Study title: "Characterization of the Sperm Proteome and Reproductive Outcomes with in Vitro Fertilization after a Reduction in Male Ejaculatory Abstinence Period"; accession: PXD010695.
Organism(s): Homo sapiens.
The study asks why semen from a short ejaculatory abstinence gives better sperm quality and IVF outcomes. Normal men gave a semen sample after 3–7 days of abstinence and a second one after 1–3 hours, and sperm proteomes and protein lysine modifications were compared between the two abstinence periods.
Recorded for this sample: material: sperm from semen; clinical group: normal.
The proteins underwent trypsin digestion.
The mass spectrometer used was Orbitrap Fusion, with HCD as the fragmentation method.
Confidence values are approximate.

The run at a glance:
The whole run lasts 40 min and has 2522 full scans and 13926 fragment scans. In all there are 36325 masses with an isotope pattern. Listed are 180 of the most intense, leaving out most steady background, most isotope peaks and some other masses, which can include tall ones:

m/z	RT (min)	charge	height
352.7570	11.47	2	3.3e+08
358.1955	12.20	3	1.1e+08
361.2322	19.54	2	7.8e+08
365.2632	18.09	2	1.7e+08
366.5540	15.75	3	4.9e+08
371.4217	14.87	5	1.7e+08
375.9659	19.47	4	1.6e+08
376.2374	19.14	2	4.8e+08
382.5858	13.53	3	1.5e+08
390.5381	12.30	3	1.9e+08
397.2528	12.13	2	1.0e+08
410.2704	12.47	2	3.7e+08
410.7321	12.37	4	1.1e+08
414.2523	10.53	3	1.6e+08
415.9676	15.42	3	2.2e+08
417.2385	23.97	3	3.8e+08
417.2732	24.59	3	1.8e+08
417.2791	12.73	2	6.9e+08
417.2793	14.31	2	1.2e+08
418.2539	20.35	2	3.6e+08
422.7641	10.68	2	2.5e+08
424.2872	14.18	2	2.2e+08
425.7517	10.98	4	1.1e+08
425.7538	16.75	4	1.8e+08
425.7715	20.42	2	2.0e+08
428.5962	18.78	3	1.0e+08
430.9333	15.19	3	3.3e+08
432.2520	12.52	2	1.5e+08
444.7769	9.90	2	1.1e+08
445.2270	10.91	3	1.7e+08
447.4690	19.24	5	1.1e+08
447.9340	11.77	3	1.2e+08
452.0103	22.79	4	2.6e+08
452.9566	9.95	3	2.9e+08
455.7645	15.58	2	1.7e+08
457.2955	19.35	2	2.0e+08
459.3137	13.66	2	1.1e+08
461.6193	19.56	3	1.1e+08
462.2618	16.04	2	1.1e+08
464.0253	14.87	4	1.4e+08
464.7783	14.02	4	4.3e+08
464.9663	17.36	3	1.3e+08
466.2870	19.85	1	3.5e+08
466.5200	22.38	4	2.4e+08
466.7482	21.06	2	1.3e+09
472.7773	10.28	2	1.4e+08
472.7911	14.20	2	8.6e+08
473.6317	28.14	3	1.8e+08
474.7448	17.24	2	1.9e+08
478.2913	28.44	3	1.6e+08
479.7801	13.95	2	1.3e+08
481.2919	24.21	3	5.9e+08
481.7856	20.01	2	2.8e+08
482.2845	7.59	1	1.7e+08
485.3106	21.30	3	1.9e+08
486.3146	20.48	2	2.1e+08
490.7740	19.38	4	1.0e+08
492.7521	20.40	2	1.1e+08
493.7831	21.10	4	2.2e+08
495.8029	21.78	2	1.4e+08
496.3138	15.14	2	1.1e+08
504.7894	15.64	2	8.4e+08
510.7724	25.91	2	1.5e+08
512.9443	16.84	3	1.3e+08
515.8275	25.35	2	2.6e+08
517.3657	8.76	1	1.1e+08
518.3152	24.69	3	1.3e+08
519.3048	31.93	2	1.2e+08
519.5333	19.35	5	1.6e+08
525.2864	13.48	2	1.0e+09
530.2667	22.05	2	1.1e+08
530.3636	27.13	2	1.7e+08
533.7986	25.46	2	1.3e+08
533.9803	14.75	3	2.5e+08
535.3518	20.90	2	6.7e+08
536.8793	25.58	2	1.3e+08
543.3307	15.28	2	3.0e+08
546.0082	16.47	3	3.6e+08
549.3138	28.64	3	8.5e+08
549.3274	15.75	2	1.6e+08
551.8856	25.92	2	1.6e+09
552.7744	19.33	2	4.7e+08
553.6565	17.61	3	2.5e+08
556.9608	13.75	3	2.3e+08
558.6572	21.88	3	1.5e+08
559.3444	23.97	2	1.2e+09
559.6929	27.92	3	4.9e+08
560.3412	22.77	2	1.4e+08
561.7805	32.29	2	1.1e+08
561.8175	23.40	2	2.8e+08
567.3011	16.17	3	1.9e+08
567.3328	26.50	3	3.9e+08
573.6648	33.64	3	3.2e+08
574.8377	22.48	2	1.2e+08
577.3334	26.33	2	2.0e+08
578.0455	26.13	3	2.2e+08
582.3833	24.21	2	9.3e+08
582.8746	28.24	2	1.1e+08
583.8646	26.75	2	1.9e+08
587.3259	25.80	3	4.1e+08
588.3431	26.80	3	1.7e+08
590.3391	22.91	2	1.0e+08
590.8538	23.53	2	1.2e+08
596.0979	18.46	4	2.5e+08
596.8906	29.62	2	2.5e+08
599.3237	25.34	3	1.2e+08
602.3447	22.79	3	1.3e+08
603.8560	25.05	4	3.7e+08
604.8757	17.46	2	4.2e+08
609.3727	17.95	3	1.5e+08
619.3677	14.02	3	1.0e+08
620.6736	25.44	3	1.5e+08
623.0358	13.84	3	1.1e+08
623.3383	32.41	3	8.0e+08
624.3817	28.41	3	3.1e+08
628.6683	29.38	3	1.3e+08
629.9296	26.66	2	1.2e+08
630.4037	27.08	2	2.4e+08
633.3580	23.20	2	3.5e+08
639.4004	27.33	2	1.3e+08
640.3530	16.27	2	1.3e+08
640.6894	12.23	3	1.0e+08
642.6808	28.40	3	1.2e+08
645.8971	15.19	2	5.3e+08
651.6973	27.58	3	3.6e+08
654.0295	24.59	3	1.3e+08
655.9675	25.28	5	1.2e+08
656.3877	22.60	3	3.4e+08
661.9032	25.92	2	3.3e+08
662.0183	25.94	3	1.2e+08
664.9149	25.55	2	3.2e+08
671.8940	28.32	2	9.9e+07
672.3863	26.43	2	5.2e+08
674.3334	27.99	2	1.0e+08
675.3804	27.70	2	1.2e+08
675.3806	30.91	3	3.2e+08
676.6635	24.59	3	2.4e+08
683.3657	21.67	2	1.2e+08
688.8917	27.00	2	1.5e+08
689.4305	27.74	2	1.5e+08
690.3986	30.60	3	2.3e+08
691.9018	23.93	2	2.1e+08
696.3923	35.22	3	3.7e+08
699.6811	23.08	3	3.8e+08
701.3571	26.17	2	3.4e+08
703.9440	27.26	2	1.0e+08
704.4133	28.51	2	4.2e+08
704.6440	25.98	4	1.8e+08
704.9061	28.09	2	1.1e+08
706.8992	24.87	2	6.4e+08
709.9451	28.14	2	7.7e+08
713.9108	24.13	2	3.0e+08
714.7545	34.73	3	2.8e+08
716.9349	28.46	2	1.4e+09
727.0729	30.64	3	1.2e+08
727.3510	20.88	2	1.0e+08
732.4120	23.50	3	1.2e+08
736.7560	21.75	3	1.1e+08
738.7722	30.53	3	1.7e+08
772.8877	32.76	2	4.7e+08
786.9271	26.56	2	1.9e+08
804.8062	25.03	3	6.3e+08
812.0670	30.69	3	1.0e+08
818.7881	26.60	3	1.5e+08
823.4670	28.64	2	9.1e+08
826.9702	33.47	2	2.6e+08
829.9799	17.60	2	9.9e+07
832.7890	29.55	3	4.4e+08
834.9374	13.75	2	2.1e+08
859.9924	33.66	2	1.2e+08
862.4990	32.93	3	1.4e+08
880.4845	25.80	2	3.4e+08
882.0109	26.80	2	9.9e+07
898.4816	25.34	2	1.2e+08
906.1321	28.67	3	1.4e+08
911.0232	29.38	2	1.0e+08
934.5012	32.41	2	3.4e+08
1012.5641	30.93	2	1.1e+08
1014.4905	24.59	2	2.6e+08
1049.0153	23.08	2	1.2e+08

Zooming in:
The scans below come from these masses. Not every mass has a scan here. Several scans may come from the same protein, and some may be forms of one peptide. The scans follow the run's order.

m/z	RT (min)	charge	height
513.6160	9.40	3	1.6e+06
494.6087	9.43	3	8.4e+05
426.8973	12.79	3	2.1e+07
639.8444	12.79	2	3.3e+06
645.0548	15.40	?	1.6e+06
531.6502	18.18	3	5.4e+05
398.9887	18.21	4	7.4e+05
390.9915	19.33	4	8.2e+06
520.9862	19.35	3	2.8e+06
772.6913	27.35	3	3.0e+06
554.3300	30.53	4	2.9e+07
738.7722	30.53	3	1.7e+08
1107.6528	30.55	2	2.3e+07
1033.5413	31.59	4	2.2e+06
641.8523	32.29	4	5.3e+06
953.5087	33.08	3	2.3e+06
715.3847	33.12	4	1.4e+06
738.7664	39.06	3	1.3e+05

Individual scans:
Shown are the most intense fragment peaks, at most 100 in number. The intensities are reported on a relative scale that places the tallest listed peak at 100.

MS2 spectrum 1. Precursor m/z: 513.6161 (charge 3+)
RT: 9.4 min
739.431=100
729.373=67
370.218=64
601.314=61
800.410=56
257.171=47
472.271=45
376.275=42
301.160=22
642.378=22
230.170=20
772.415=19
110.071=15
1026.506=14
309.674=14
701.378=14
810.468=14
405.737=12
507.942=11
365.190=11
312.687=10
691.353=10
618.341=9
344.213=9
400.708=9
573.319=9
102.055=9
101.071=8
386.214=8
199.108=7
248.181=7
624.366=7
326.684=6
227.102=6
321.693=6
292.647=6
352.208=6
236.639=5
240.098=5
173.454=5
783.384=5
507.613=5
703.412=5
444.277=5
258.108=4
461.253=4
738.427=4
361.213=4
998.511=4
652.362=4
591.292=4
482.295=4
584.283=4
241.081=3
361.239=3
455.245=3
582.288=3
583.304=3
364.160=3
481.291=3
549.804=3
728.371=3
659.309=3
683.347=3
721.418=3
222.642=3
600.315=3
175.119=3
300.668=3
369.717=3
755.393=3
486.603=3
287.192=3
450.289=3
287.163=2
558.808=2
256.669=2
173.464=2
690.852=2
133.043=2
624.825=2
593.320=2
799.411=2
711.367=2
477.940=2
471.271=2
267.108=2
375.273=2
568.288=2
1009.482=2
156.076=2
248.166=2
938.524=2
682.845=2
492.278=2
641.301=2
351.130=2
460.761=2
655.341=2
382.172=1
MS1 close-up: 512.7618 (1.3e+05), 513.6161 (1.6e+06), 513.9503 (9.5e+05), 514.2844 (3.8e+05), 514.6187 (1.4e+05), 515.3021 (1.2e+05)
Matched peaks:
y1 376.275
y2 2+ 257.171
y3 642.378
y3 2+ 321.693
y4 739.431
y4 2+ 370.218
y5 810.468
y5 2+ 405.737
y6 938.524
b1 287.192
b2 344.213
b3 472.271
b4 601.314
b5 729.373
b6 800.410
b8 1026.506
b9 2+ 582.288
y3-H2O 624.366
y3-H2O 2+ 312.687
y4-H2O 721.418
y4-H2O 2+ 361.213
y6-H2O 2+ 460.761
y6-NH3 2+ 461.253
b3-NH3 455.245
b4-H2O 583.304
b4-NH3 584.283
b5-H2O 711.367
b6-NH3 783.384
b8-NH3 1009.482
a3 444.277
a4 573.319
a5 701.378
a6 772.415
a8 998.511
parent-H2O 3+ 507.613
parent-NH3 3+ 507.942
int PE-CO 199.108
int PE 227.102
int QE-H2O 240.098
int QE 258.108
int EH 267.108
int PEH 364.160
Imm-Q 101.071
Imm-E 102.055
Imm-H 110.071
tag ion 230.170
Match: [TMT6plex]-GGQEQAPEHK[TMT6plex] [confident]
Source protein: Acrosin-binding protein (ACRBP, Q8NEB7)

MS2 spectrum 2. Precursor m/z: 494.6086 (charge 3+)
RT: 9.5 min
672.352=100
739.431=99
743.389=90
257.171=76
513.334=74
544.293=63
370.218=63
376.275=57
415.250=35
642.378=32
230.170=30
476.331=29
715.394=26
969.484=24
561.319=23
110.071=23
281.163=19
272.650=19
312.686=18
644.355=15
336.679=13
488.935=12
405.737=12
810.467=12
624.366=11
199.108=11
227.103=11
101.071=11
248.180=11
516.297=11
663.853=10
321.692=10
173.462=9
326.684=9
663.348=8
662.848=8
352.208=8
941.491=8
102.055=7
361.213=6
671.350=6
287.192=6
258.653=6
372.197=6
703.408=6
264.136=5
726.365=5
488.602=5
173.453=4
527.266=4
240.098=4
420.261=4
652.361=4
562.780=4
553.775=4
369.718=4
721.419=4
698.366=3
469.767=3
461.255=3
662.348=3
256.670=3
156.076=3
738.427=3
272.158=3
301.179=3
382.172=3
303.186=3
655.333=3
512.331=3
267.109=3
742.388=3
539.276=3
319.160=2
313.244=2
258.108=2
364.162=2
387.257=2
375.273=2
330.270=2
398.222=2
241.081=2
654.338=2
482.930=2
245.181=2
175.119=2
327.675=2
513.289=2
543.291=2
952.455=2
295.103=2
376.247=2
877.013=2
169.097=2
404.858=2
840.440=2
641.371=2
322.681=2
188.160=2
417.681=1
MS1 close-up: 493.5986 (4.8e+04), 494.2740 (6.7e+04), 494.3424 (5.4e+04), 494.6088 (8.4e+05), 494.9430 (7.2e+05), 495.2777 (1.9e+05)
Compared with scan 1, the neutral mass is about 57.02 Da lighter. The two peak together, so the shorter may have broken off the longer in the ion source. Shared peaks include scan 1's y1, y2 2+, y3, y3 2+, y4, y4 2+, y5 and y5 2+. Shifted by that mass: that scan's b3 to 415.250 (b2 here), b4 to 544.293 (b3 here), b5 to 672.352 (b4 here), b6 to 743.389 (b5 here), b8 to 969.484 (b7 here).
Matched peaks:
y1 376.275
y2 513.334
y2 2+ 257.171
y3 642.378
y3 2+ 321.692
y4 739.431
y4 2+ 370.218
y5 810.467
y5 2+ 405.737
y6 2+ 469.767
b1 287.192
b2 415.250
b3 544.293
b4 672.352
b5 743.389
b6 840.440
b7 969.484
b8 2+ 553.775
y3-H2O 624.366
y3-H2O 2+ 312.686
y4-H2O 721.419
y4-H2O 2+ 361.213
y6-NH3 2+ 461.255
b2-NH3 398.222
b3-NH3 527.266
b4-H2O 654.338
b5-NH3 726.365
b7-NH3 952.455
a2 387.257
a3 516.297
a4 644.355
a5 715.394
a7 941.491
parent-H2O 3+ 488.602
parent-NH3 3+ 488.935
int AP 169.097
int PE-CO 199.108
int PE 227.103
int QE-H2O 240.098
int QE 258.108
int EH 267.109
int PEH 364.162
Imm-Q 101.071
Imm-E 102.055
Imm-H 110.071
tag ion 230.170
Match: [TMT6plex]-GQEQAPEHK[TMT6plex] [confident]
Source protein: Acrosin-binding protein (ACRBP, Q8NEB7)

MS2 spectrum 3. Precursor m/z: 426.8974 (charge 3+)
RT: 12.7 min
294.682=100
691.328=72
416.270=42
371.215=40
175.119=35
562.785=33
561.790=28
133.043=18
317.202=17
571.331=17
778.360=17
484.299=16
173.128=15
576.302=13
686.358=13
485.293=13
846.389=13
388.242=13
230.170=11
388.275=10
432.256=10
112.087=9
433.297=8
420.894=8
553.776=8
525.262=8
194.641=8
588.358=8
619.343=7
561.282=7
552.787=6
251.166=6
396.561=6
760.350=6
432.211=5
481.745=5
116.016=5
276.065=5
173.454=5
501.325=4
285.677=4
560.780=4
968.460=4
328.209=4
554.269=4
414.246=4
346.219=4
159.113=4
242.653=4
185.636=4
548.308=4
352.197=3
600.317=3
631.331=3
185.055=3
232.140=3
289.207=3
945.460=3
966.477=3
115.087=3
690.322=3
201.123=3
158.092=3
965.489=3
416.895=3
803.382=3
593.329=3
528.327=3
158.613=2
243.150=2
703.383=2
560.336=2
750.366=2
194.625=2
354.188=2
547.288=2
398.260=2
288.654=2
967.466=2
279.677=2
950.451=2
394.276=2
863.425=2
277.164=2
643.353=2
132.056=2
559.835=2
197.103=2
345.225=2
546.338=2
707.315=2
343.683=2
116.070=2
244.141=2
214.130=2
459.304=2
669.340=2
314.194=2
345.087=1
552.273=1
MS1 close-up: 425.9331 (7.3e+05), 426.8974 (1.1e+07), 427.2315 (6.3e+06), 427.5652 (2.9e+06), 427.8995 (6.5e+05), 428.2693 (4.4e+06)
Matched peaks:
y1 175.119
y3 388.242
y3 2+ 194.625
y4 501.325
y4 2+ 251.166
y5 588.358
y5 2+ 294.682
y6 703.383
y6 2+ 352.197
y7 2+ 432.211
y8 2+ 481.745
b1 317.202
b2 416.270
b3 576.302
b4 691.328
b5 778.360
b8 2+ 552.787
y1-NH3 158.092
y2-NH3 314.194
y3-NH3 371.215
y4-NH3 484.299
y4-NH3 2+ 242.653
y5-NH3 571.331
y5-H2O 2+ 285.677
y6-NH3 686.358
y6-NH3 2+ 343.683
y7-NH3 846.389
y8-NH3 945.460
b2-H2O 398.260
b5-H2O 760.350
a1 289.207
a2 388.275
a3 548.308
a5 750.366
parent-H2O 3+ 420.894
int SL-CO 173.128
int SL 201.123
int GR 214.130
int C[Carbamidomethyl]D 276.065
int SLGR 414.246
Imm-R-NH3 112.087
Imm-C(cam) 133.043
tag ion 230.170
Match: [TMT6plex]-SVC[Carbamidomethyl]DSLGRR [confident]
Source protein: Acrosin-binding protein (ACRBP, Q8NEB7)

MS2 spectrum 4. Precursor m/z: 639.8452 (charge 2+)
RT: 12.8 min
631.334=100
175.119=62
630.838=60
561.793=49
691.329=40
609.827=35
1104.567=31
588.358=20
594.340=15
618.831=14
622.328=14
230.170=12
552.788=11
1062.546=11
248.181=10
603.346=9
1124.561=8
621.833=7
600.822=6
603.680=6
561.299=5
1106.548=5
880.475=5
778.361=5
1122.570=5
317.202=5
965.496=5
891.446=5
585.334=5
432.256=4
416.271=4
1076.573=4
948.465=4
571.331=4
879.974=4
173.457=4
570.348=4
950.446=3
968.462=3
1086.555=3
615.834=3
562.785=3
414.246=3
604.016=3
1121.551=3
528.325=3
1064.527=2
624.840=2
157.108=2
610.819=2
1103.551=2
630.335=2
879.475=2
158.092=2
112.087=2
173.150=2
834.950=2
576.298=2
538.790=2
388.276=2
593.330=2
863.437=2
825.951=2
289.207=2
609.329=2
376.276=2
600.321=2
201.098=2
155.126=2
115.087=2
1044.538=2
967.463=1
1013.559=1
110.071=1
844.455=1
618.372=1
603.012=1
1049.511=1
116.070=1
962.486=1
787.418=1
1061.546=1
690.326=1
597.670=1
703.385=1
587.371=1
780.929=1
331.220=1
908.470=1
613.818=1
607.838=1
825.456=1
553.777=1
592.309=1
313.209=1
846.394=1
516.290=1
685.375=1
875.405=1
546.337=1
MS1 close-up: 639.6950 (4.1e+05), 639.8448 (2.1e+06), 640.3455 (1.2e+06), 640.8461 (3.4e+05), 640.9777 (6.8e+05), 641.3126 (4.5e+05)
Same neutral mass as scan 3, at another charge and at about the same time. Shared peaks include scan 3's b2, b3, b4, b5, b8 2+, y1, y5 and y6.
Matched peaks:
y1 175.119
y2 331.220
y5 588.358
y6 703.385
y8 962.486
b1 317.202
b2 416.271
b3 576.298
b4 691.329
b5 778.361
b6 891.446
b7 948.465
b8 1104.567
b8 2+ 552.788
y1-H2O 157.108
y1-NH3 158.092
y2-H2O 313.209
y5-H2O 570.348
y5-NH3 571.331
y6-H2O 685.375
y7-NH3 846.394
b8-H2O 1086.555
a1 289.207
a2 388.276
a8 1076.573
parent-H2O 2+ 630.838
parent-NH3 2+ 631.334
int SLGR 414.246
Imm-R-NH3 112.087
tag ion 230.170
Match: [TMT6plex]-SVC[Carbamidomethyl]DSLGRR [confident]
Source protein: Acrosin-binding protein (ACRBP, Q8NEB7)

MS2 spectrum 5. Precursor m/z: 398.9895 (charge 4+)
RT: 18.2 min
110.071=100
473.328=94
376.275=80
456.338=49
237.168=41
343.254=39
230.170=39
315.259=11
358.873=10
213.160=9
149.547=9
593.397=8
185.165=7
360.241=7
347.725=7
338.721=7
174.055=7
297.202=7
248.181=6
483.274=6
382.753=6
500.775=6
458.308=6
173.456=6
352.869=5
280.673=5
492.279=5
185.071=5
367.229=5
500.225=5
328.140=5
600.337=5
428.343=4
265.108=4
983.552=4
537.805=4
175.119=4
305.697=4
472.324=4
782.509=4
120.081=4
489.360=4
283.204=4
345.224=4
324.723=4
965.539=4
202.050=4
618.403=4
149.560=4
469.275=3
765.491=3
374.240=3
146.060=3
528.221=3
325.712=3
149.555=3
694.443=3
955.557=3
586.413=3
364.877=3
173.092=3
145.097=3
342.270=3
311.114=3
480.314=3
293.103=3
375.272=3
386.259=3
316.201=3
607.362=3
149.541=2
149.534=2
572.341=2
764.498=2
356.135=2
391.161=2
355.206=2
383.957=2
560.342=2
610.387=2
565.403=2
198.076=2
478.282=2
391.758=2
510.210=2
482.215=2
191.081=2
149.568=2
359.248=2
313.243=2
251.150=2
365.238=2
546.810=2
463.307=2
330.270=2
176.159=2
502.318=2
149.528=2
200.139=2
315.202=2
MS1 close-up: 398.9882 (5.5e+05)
Matched peaks:
y1 376.275
y2 473.328
y2 2+ 237.168
y3 610.387
y3 2+ 305.697
y6 2+ 500.775
b1 343.254
b2 456.338
b3 593.397
b3 2+ 297.202
b4 694.443
b4 2+ 347.725
b6 983.552
b6 2+ 492.279
y1-NH3 359.248
b4-H2O 2+ 338.721
b5-H2O 2+ 374.240
b6-H2O 965.539
b6-H2O 2+ 483.274
a1 315.259
a2 428.343
a3 565.403
a6 955.557
int TA-CO 145.097
int TA 173.092
int LH 251.150
int W[Dioxidation]H-CO 328.140
int W[Dioxidation]H 356.135
int TAW[Dioxidation] 391.161
int HTAW[Dioxidation] 528.221
Imm-H 110.071
tag ion 230.170
Match: [TMT6plex]-ILHTAW[Dioxidation]HPK[TMT6plex] [fairly confident]
Source protein: Serine/threonine-protein phosphatase 2A 55 kDa regulatory subunit B alpha isoform (PPP2R2A, P63151)

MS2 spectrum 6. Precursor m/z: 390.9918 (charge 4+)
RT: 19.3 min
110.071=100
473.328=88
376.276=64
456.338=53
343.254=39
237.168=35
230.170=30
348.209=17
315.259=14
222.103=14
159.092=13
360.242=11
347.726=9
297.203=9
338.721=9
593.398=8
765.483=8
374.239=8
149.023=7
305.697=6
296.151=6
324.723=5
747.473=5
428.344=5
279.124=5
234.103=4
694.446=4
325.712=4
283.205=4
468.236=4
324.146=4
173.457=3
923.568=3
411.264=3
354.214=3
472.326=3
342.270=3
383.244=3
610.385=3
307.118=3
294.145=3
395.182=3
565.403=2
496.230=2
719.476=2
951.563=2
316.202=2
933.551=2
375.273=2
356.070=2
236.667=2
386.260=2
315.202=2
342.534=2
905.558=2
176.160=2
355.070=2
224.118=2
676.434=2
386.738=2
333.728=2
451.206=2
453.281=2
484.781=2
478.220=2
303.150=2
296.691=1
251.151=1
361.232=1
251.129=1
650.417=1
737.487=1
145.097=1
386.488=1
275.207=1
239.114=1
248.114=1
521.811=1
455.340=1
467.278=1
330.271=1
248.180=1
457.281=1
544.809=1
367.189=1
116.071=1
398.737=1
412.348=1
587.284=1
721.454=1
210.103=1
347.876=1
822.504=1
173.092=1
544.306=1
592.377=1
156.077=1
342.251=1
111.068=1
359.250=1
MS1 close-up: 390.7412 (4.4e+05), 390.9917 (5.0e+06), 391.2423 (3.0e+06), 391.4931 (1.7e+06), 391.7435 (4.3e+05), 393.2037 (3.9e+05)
Compared with scan 5, the neutral mass is about 31.99 Da lighter. Recurring here: that scan's b3 2+, b4, b4 2+, y1, y2, y2 2+, y3 and y3 2+. Shifted by that mass, divided by the ion's charge: scan 5's b6 to 951.563, y6 2+ to 484.781.
Matched peaks:
y1 376.276
y2 473.328
y2 2+ 237.168
y3 610.385
y3 2+ 305.697
y4 2+ 398.737
y6 2+ 484.781
b1 343.254
b2 456.338
b3 593.398
b3 2+ 297.203
b4 694.446
b4 2+ 347.726
b5 765.483
b5 2+ 383.244
b6 951.563
b7 2+ 544.809
y1-NH3 359.250
y3-H2O 592.377
y7-H2O 2+ 544.306
b4-H2O 676.434
b4-H2O 2+ 338.721
b5-H2O 747.473
b5-H2O 2+ 374.239
b6-H2O 933.551
b6-H2O 2+ 467.278
a1 315.259
a2 428.344
a3 565.403
a5 737.487
a6 923.568
parent-H2O 4+ 386.488
parent-NH3 4+ 386.738
int TA-CO 145.097
int TA 173.092
int HT 239.114
int LH 251.151
int WH-CO 296.151
int WH 324.146
int AWH 395.182
int HTAW 496.230
Imm-H 110.071
Imm-W 159.092
tag ion 230.170
Match: [TMT6plex]-ILHTAWHPK[TMT6plex] [confident]
Source protein: Serine/threonine-protein phosphatase 2A 55 kDa regulatory subunit B alpha isoform (PPP2R2A, P63151)

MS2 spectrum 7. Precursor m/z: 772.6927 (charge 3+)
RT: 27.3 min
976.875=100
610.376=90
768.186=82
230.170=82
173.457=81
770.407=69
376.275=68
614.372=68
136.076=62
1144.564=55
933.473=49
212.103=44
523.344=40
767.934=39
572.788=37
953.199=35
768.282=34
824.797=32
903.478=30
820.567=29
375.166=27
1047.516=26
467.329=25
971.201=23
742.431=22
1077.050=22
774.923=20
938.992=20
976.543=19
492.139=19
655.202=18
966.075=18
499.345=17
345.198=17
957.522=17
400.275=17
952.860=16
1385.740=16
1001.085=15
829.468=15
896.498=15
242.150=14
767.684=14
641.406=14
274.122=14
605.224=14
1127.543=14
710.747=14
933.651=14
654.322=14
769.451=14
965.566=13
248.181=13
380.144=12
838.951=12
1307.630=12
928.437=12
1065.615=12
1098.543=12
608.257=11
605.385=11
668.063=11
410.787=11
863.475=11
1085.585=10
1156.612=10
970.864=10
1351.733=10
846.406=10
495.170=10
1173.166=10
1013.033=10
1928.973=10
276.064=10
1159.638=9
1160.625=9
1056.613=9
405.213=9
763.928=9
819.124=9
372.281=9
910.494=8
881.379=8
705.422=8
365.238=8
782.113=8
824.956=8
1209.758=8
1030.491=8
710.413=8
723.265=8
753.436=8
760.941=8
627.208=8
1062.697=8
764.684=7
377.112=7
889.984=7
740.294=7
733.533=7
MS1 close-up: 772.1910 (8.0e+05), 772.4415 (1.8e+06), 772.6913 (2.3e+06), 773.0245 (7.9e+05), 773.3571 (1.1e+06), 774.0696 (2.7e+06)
Matched peaks:
y1 376.275
y2 523.344
y3 610.376
y4 770.407
y5 933.473
y6 1047.516
y7 1144.564
y7 2+ 572.788
y8 1307.630
y8 2+ 654.322
b2 274.122
b5 605.224
b6 768.282
b7 881.379
y6-NH3 1030.491
y7-NH3 1127.543
a6 740.294
int YPN 375.166
int C[Carbamidomethyl]DT 377.112
int TDY 380.144
int YIQ 405.213
int C[Carbamidomethyl]DTD 492.139
int DTDY 495.170
Imm-Y 136.076
tag ion 230.170
Match: IC[Carbamidomethyl]DTDYIQYPNYC[Carbamidomethyl]SFK[TMT6plex] [confident]
Source protein: Acrosin-binding protein (ACRBP, Q8NEB7)

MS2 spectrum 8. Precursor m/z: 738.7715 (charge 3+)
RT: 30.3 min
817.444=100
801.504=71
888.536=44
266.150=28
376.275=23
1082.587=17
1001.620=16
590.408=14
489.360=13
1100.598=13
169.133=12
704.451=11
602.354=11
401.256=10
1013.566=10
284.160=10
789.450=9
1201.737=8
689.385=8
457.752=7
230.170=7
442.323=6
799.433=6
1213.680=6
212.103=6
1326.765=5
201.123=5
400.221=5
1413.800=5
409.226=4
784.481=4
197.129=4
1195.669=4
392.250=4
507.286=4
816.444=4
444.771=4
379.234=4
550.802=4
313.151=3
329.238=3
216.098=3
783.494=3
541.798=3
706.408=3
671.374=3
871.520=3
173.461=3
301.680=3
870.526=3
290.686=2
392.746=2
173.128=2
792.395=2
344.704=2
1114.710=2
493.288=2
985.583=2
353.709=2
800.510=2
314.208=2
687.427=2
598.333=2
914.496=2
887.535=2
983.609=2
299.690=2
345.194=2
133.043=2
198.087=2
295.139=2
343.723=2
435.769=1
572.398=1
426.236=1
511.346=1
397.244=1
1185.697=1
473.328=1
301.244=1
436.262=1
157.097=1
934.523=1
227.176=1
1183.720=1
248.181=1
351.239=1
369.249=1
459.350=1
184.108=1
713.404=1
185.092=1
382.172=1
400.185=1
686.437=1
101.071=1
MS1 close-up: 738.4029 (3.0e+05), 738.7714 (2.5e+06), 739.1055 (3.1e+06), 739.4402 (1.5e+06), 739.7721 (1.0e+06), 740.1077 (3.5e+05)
Matched peaks:
y1 376.275
y2 489.360
y3 590.408
y4 704.451
y5 801.504
y5 2+ 401.256
y6 888.536
y6 2+ 444.771
y7 1001.620
y8 1114.710
y9 1201.737
b1 329.238
b2 442.323
b3 602.354
b4 689.385
b5 817.444
b6 914.496
b7 1013.566
b8 1100.598
b9 1213.680
b10 1326.765
b11 1413.800
y3-H2O 572.398
y4-H2O 686.437
y4-NH3 687.427
y4-H2O 2+ 343.723
y5-H2O 783.494
y5-NH3 784.481
y5-H2O 2+ 392.250
y5-NH3 2+ 392.746
y6-H2O 870.526
y6-H2O 2+ 435.769
y6-NH3 2+ 436.262
y7-H2O 983.609
y9-H2O 1183.720
y15-H2O 2+ 934.523
b4-H2O 671.374
b5-H2O 799.433
b8-H2O 1082.587
b9-H2O 1195.669
a1 301.244
a5 789.450
int SP-CO 157.097
int PV-CO 169.133
int SI-CO 173.128
int PN-CO 184.108
int SP 185.092
int PV 197.129
int SQ-H2O 198.087
int SI 201.123
int PN 212.103
int SQ 216.098
int IL 227.176
int PVS-H2O 266.150
int PVS 284.160
int SQP-H2O 295.139
int SQP 313.151
int SIL 314.208
int PVSI 397.244
int SPNT 400.185
int PNTL 426.236
Imm-Q 101.071
Imm-C(cam) 133.043
tag ion 230.170
Match: [TMT6plex]-VLC[Carbamidomethyl]SQPVSILSPNTLK[TMT6plex] [confident]
Source protein: Acrosin-binding protein (ACRBP, Q8NEB7)

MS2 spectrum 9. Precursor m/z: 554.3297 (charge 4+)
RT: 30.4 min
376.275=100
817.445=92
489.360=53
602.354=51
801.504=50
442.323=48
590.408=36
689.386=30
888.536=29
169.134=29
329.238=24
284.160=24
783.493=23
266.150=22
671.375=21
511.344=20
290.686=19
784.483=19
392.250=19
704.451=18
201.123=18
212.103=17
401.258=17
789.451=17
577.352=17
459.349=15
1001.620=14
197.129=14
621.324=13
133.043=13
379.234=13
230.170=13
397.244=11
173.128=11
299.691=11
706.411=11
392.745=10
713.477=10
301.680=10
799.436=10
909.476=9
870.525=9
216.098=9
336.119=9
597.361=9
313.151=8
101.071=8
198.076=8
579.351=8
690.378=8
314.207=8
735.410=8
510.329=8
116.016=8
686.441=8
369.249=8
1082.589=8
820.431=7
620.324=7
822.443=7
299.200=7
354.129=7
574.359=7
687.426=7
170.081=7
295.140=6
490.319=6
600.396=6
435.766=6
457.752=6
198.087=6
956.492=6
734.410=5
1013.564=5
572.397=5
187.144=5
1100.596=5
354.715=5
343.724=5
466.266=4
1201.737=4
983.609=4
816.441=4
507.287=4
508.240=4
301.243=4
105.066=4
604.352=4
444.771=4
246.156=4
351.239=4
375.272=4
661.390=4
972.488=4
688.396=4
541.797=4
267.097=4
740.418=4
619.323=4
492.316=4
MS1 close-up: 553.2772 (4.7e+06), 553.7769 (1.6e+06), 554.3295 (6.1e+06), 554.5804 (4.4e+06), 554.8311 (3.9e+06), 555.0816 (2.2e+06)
Same neutral mass as scan 8, in a different charge state and at about the same time. Shared peaks include scan 8's y3, y4, y5, y5 2+, y6, y6 2+, y7 and y9.
Matched peaks:
y1 376.275
y2 489.360
y3 590.408
y4 704.451
y5 801.504
y5 2+ 401.258
y6 888.536
y6 2+ 444.771
y7 1001.620
y9 1201.737
b1 329.238
b2 442.323
b3 602.354
b4 689.386
b5 817.445
b7 1013.564
b8 1100.596
y3-H2O 572.397
y4-H2O 686.441
y4-NH3 687.426
y4-H2O 2+ 343.724
y5-H2O 783.493
y5-NH3 784.483
y5-H2O 2+ 392.250
y5-NH3 2+ 392.745
y6-H2O 870.525
y6-H2O 2+ 435.766
y7-H2O 983.609
b4-H2O 671.375
b5-H2O 799.436
b8-H2O 1082.589
a1 301.243
a3 574.359
a4 661.390
a5 789.451
int PV-CO 169.134
int SI-CO 173.128
int PV 197.129
int SQ-H2O 198.087
int SI 201.123
int PN 212.103
int SQ 216.098
int PVS-H2O 266.150
int PVS 284.160
int SQP-H2O 295.140
int SQP 313.151
int SIL 314.207
int PVSI 397.244
int PVSIL 510.329
int PVSILS 597.361
Imm-Q 101.071
Imm-C(cam) 133.043
tag ion 230.170
Match: [TMT6plex]-VLC[Carbamidomethyl]SQPVSILSPNTLK[TMT6plex] [confident]
Source protein: Acrosin-binding protein (ACRBP, Q8NEB7)

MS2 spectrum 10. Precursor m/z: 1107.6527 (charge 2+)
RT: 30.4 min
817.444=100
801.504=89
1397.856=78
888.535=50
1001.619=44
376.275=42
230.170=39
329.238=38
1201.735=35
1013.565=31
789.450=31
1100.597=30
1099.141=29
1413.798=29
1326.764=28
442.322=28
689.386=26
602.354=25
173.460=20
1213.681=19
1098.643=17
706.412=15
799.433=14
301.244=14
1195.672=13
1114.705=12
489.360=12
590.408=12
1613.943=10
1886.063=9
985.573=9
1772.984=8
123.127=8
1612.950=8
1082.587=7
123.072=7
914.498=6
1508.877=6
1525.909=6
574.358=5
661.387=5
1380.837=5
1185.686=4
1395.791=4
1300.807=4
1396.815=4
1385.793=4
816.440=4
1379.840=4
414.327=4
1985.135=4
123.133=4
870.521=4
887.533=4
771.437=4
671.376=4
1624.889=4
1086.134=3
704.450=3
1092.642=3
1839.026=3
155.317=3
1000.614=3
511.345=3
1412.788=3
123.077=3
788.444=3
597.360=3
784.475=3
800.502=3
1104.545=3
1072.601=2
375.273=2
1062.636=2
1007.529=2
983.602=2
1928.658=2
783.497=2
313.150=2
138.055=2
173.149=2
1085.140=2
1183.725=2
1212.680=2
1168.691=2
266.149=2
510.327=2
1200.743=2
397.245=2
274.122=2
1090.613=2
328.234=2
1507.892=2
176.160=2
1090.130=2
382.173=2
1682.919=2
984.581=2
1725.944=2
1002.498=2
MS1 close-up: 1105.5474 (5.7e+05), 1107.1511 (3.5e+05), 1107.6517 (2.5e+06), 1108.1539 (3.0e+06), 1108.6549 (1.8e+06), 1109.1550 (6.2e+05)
The same neutral mass as scan 9, in a different charge state and at about the same time. Shared peaks include that scan's y1, y2, y3, y4, y5, y6, y7 and y9.
Matched peaks:
y1 376.275
y2 489.360
y3 590.408
y4 704.450
y5 801.504
y6 888.535
y7 1001.619
y8 1114.705
y9 1201.735
y10 1300.807
y11 1397.856
y12 1525.909
y13 1612.950
y14 1772.984
y15 1886.063
b1 329.238
b2 442.322
b3 602.354
b4 689.386
b5 817.444
b6 914.498
b7 1013.565
b8 1100.597
b9 1213.681
b10 1326.764
b11 1413.798
b13 1624.889
b14 1725.944
b15 1839.026
y5-H2O 783.497
y5-NH3 784.475
y6-H2O 870.521
y7-H2O 983.602
y9-H2O 1183.725
y11-H2O 1379.840
y11-NH3 1380.837
y12-H2O 1507.892
y12-NH3 1508.877
b4-H2O 671.376
b5-H2O 799.433
b8-H2O 1082.587
b9-H2O 1195.672
b11-H2O 1395.791
a1 301.244
a2 414.327
a3 574.358
a4 661.387
a5 789.450
a7 985.573
a8 1072.601
a9 1185.686
parent-H2O 2+ 1098.643
parent-NH3 2+ 1099.141
int LC[Carbamidomethyl] 274.122
int SQP 313.150
int PVSI 397.245
int PVSIL 510.327
int PVSILS 597.360
tag ion 230.170
y13 iso1 1613.943
Match: [TMT6plex]-VLC[Carbamidomethyl]SQPVSILSPNTLK[TMT6plex] [confident]
Source protein: Acrosin-binding protein (ACRBP, Q8NEB7)

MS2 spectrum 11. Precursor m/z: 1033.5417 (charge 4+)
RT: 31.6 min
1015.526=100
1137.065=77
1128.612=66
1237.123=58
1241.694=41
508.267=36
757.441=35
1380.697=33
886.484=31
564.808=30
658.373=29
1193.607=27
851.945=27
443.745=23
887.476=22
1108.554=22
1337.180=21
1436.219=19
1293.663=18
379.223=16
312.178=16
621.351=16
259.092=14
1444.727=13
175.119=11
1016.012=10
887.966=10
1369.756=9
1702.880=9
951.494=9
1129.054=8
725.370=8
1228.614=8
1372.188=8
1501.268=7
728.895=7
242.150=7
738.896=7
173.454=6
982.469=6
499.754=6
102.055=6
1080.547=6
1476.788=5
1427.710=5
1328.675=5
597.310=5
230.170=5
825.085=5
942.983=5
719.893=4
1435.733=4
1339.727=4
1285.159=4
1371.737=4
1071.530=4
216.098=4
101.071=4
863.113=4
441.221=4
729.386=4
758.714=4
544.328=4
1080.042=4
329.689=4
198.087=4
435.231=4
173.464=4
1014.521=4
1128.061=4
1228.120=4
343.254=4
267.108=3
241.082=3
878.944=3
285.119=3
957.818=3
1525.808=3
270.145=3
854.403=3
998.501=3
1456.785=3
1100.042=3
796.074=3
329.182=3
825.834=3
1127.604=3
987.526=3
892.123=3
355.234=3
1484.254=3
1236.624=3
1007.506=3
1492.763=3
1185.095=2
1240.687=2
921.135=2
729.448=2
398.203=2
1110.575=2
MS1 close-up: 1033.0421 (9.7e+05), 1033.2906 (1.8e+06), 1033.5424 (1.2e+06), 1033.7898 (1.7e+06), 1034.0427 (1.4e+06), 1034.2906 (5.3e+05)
Matched peaks:
y1 175.119
y2 312.178
y3 441.221
y5 597.310
y6 725.370
y8 982.469
y9 1339.727
y10 1476.788
y10 2+ 738.896
y12 1702.880
y12 2+ 851.945
y14 2+ 951.494
y15 2+ 1016.012
y16 2+ 1080.042
y17 2+ 1108.554
y18 2+ 1137.065
y19 2+ 1193.607
y19 3+ 796.074
y20 2+ 1237.123
y20 3+ 825.085
y21 2+ 1293.663
y22 2+ 1337.180
y23 2+ 1380.697
y24 2+ 1444.727
y25 2+ 1501.268
b1 343.254
b3 544.328
b4 658.373
b5 757.441
b6 886.484
b7 1015.526
b8 1128.612
b9 1241.694
b10 1369.756
b11 1456.785
y13-NH3 2+ 878.944
y14-NH3 2+ 942.983
y15-NH3 2+ 1007.506
y16-NH3 2+ 1071.530
y17-NH3 2+ 1100.042
y18-H2O 2+ 1128.061
y19-NH3 2+ 1185.095
y20-H2O 2+ 1228.120
y20-NH3 2+ 1228.614
y21-NH3 2+ 1285.159
y22-NH3 2+ 1328.675
y23-NH3 2+ 1372.188
y24-H2O 2+ 1435.733
y24-NH3 2+ 1436.219
y25-NH3 2+ 1492.763
b7-NH3 998.501
b12-H2O 1525.808
a5 729.448
a7 987.526
int QS-H2O 198.087
int QS 216.098
int EE-H2O 241.082
int LQ 242.150
int EE 259.092
int EH 267.108
int LQS 329.182
int LLQ 355.234
Imm-Q 101.071
Imm-E 102.055
tag ion 230.170
y16 2+ iso1 1080.547
Match: [TMT6plex]-LSNNVEELLQSSLSLGGQEQAPEHK[TMT6plex]QEQGVEHR isolated at M+2 [confident]
Source protein: Acrosin-binding protein (ACRBP, Q8NEB7)

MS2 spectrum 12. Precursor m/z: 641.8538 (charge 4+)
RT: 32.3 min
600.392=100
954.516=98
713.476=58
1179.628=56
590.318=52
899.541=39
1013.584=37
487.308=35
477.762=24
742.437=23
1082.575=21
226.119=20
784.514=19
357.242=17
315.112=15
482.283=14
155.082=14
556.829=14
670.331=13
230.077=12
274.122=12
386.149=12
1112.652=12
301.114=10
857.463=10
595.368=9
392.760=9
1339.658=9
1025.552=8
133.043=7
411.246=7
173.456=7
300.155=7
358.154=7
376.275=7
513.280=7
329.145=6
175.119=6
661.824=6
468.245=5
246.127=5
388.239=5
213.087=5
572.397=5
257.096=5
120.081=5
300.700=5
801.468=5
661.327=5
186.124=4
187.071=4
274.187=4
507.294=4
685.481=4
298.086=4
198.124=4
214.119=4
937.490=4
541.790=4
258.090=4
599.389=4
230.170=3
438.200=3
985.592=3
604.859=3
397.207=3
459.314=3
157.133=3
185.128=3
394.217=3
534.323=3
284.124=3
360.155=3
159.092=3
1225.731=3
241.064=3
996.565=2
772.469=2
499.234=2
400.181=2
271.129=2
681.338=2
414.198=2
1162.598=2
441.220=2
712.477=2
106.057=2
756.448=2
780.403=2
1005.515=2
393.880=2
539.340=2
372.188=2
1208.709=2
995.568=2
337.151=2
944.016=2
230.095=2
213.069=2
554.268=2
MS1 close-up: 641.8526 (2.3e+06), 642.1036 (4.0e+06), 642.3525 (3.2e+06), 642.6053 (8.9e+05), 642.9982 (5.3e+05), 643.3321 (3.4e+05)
Matched peaks:
y1 175.119
y2 274.187
y3 411.246
y4 482.283
y5 595.368
y6 742.437
y7 857.463
y8 954.516
y8 2+ 477.762
y9 1025.552
y9 2+ 513.280
y10 1082.575
y10 2+ 541.790
y11 1179.628
y11 2+ 590.318
y11 3+ 393.880
y12 1339.658
y12 2+ 670.331
b2 388.239
b3 487.308
b4 600.392
b5 713.476
b6 784.514
b7 899.541
b8 1013.584
b9 1112.652
b10 1225.731
y3-NH3 394.217
y8-NH3 937.490
y11-NH3 1162.598
y12-H2O 2+ 661.327
y12-NH3 2+ 661.824
b8-H2O 995.568
b8-NH3 996.565
b10-NH3 1208.709
a3 459.314
a4 572.397
a5 685.481
a8 985.592
int PG 155.082
int LA-CO 157.133
int LA 185.128
int NV-CO 186.124
int AD 187.071
int PD 213.087
int NV 214.119
int PGA 226.119
int DN 230.077
int C[Carbamidomethyl]P-CO 230.095
int IC[Carbamidomethyl]-CO 246.127
int C[Carbamidomethyl]P 258.090
int IC[Carbamidomethyl] 274.122
int APD 284.124
int LAD 300.155
int ADN 301.114
int C[Carbamidomethyl]PG 315.112
int DNV 329.145
int PDF 360.155
int C[Carbamidomethyl]PGA 386.149
int ADNV 400.181
int LADN 414.198
int PGAPD 438.200
int PDFLAH 681.338
Imm-F 120.081
Imm-C(cam) 133.043
tag ion 230.170
Match: [TMT6plex]-GTVLLADNVIC[Carbamidomethyl]PGAPDFLAHVR [confident]
Source protein: Catechol O-methyltransferase (COMT, P21964)

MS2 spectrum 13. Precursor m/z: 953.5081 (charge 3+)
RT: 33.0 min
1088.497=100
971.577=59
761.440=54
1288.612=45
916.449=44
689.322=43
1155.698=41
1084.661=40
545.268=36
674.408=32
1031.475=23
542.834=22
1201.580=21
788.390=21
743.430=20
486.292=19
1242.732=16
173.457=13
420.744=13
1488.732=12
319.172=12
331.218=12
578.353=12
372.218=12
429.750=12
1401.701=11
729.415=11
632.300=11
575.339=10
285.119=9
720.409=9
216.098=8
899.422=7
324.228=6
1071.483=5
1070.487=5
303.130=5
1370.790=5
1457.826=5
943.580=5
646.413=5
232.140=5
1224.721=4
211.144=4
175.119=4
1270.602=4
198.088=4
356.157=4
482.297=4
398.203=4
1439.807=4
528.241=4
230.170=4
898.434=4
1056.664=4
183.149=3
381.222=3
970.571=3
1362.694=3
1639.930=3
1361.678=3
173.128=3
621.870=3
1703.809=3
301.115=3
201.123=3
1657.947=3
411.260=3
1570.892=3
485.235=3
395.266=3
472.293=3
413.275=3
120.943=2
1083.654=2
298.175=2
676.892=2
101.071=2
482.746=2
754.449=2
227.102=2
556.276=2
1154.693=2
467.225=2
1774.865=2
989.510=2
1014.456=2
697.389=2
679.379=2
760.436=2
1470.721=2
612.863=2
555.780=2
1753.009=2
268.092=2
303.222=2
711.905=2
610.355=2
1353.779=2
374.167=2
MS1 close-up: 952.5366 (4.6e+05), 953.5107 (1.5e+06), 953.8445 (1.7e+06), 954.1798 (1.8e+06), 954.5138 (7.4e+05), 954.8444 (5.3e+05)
Matched peaks:
y1 175.119
y2 232.140
y3 319.172
y5 545.268
y6 632.300
y7 689.322
y8 788.390
y9 916.449
y10 1031.475
y11 1088.497
y12 1201.580
y13 1288.612
y14 1401.701
y15 1488.732
y17 1703.809
y18 1774.865
b1 331.218
b3 575.339
b4 674.408
b5 761.440
b7 971.577
b8 1084.661
b9 1155.698
b10 1242.732
b11 1370.790
b12 1457.826
b13 1570.892
b14 1657.947
y4-NH3 2+ 216.098
y5-NH3 528.241
y9-H2O 898.434
y9-NH3 899.422
y10-NH3 1014.456
y11-H2O 1070.487
y13-H2O 1270.602
y15-H2O 1470.721
b5-H2O 743.430
b10-H2O 1224.721
b12-H2O 1439.807
b14-H2O 1639.930
b15-H2O 1753.009
a1 303.222
a4 646.413
a7 943.580
a8 1056.664
int SL-CO 173.128
int PL-CO 183.149
int SL 201.123
int PL 211.144
int PE 227.102
int SQS-H2O 285.119
int SPL 298.175
int GN[Deamidated]Q 301.115
int SQS 303.130
int PLL 324.228
int ASQS 374.167
int PLLA 395.266
int SPLL 411.260
int PLLAS 482.297
int PLLASQ 610.355
Imm-Q 101.071
tag ion 230.170
y11-H2O iso1 1071.483
Match: [TMT6plex]-TPFVSPLLASQSLSIGN[Deamidated]QVGSPESGR [confident]
Source protein: Acrosin-binding protein (ACRBP, Q8NEB7)

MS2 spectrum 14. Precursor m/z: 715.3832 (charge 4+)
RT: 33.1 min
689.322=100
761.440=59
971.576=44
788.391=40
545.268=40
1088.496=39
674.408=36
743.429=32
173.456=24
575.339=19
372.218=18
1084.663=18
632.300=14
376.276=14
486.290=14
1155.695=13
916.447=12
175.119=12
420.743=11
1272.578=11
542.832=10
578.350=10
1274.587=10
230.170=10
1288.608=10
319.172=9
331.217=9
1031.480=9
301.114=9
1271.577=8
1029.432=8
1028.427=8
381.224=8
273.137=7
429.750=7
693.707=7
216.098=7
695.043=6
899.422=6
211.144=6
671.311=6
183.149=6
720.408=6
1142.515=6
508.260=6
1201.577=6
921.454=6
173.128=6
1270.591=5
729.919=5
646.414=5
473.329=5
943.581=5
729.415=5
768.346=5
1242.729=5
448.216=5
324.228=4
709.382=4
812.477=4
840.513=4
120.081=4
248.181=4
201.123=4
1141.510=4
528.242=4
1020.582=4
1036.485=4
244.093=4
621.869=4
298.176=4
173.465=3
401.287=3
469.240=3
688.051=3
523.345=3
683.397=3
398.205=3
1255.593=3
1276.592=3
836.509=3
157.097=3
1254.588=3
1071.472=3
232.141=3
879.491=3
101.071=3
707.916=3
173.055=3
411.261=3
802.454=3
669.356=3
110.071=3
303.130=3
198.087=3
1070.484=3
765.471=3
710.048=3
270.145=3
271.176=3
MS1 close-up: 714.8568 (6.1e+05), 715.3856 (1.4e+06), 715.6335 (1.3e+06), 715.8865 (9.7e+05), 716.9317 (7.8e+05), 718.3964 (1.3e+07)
The same neutral mass as scan 13, in a different charge state and at about the same time. The peaks in common include that scan's y6, y7, y8, y9, y10, y11, y12 and y13.
Matched peaks:
y1 175.119
y2 232.141
y3 319.172
y4 448.216
y5 545.268
y5 2+ 273.137
y6 632.300
y7 689.322
y8 788.391
y9 916.447
y10 1031.480
y11 1088.496
y12 1201.577
y13 1288.608
b1 331.217
b3 575.339
b4 674.408
b5 761.440
b7 971.576
b8 1084.663
b9 1155.695
b10 1242.729
y4-NH3 2+ 216.098
y5-NH3 528.242
y7-H2O 671.311
y9-NH3 899.422
y11-H2O 1070.484
y11-NH3 1071.472
y13-NH3 1271.577
b5-H2O 743.429
a4 646.414
a7 943.581
int VG 157.097
int GN[Deamidated] 173.055
int SL-CO 173.128
int PL-CO 183.149
int SL 201.123
int PL 211.144
int N[Deamidated]Q 244.093
int SPL 298.176
int GN[Deamidated]Q 301.114
int SQS 303.130
int PLL 324.228
int SPLL 411.261
Imm-Q 101.071
Imm-F 120.081
tag ion 230.170
y13-NH3 iso1 1272.578
Match: [TMT6plex]-TPFVSPLLASQSLSIGN[Deamidated]QVGSPESGR [confident]
Source protein: Acrosin-binding protein (ACRBP, Q8NEB7)

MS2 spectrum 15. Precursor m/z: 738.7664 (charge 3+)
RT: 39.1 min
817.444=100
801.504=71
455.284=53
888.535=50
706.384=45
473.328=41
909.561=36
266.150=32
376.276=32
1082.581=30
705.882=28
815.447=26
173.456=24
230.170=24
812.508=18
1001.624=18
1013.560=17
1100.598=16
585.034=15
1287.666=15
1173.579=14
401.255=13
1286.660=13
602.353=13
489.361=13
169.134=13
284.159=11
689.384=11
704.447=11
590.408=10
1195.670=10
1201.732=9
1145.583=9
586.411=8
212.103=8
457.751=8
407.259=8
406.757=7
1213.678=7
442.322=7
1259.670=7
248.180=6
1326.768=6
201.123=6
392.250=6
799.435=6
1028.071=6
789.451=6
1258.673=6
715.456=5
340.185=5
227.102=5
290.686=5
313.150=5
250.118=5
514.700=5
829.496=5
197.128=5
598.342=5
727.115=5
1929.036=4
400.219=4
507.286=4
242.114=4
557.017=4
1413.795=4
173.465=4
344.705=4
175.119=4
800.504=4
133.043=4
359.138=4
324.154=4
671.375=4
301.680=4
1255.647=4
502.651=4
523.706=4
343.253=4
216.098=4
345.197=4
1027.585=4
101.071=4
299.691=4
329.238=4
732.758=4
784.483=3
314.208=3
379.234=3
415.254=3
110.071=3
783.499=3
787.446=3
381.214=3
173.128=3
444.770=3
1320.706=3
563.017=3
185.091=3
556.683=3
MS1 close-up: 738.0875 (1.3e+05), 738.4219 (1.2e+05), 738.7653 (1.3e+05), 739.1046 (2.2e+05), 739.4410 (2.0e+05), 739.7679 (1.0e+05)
Same neutral mass as scan 9, in a different charge state, but 9 min later. Shared peaks include that scan's y3, y4, y5, y5 2+, y6, y6 2+, y7 and y9.
Matched peaks:
y1 376.276
y2 489.361
y3 590.408
y4 704.447
y5 801.504
y5 2+ 401.255
y6 888.535
y6 2+ 444.770
y7 1001.624
y9 1201.732
b1 329.238
b2 442.322
b3 602.353
b4 689.384
b5 817.444
b7 1013.560
b8 1100.598
b9 1213.678
b10 1326.768
b11 1413.795
y5-H2O 783.499
y5-NH3 784.483
y5-H2O 2+ 392.250
b4-H2O 671.375
b5-H2O 799.435
b8-H2O 1082.581
b9-H2O 1195.670
a5 789.451
int PV-CO 169.134
int SI-CO 173.128
int SP 185.091
int PV 197.128
int SI 201.123
int PN 212.103
int SQ 216.098
int PVS-H2O 266.150
int PVS 284.159
int SQP 313.150
int SIL 314.208
Imm-Q 101.071
Imm-C(cam) 133.043
tag ion 230.170
Match: [TMT6plex]-VLC[Carbamidomethyl]SQPVSILSPNTLK[TMT6plex] [fairly confident]
Source protein: Acrosin-binding protein (ACRBP, Q8NEB7)

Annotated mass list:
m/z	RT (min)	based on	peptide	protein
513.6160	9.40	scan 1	[TMT6plex]-GGQEQAPEHK[TMT6plex]	ACRBP
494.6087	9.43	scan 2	[TMT6plex]-GQEQAPEHK[TMT6plex]	ACRBP
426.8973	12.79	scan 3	[TMT6plex]-SVC[Carbamidomethyl]DSLGRR	ACRBP
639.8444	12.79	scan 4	[TMT6plex]-SVC[Carbamidomethyl]DSLGRR	ACRBP
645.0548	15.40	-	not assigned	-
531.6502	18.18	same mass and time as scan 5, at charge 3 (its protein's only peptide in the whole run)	[TMT6plex]-ILHTAW[Dioxidation]HPK[TMT6plex]	PPP2R2A (rests on one peptide)
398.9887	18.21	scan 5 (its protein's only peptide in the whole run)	[TMT6plex]-ILHTAW[Dioxidation]HPK[TMT6plex]	PPP2R2A (rests on one peptide)
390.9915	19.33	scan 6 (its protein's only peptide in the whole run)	[TMT6plex]-ILHTAWHPK[TMT6plex]	PPP2R2A (rests on one peptide)
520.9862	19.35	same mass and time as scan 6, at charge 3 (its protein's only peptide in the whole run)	[TMT6plex]-ILHTAWHPK[TMT6plex]	PPP2R2A (rests on one peptide)
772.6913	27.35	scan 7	IC[Carbamidomethyl]DTDYIQYPNYC[Carbamidomethyl]SFK[TMT6plex]	ACRBP
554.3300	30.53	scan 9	[TMT6plex]-VLC[Carbamidomethyl]SQPVSILSPNTLK[TMT6plex]	ACRBP
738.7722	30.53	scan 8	[TMT6plex]-VLC[Carbamidomethyl]SQPVSILSPNTLK[TMT6plex]	ACRBP
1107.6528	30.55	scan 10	[TMT6plex]-VLC[Carbamidomethyl]SQPVSILSPNTLK[TMT6plex]	ACRBP
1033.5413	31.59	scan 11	[TMT6plex]-LSNNVEELLQSSLSLGGQEQAPEHK[TMT6plex]QEQGVEHR isolated at M+2	ACRBP
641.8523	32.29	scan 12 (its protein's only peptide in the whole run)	[TMT6plex]-GTVLLADNVIC[Carbamidomethyl]PGAPDFLAHVR	COMT (rests on one peptide)
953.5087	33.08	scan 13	[TMT6plex]-TPFVSPLLASQSLSIGN[Deamidated]QVGSPESGR	ACRBP
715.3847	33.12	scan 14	[TMT6plex]-TPFVSPLLASQSLSIGN[Deamidated]QVGSPESGR	ACRBP
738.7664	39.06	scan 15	[TMT6plex]-VLC[Carbamidomethyl]SQPVSILSPNTLK[TMT6plex]	ACRBP

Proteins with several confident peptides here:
- Scans 1, 2, 3, 4, 7, 8, 9, 10, 11, 13, 14 and 15: 7 peptides of Acrosin-binding protein (ACRBP, Q8NEB7). These scans cover residues 121-136, 172-204, 359-367, 402-427 and 476-491 of its 543 residues.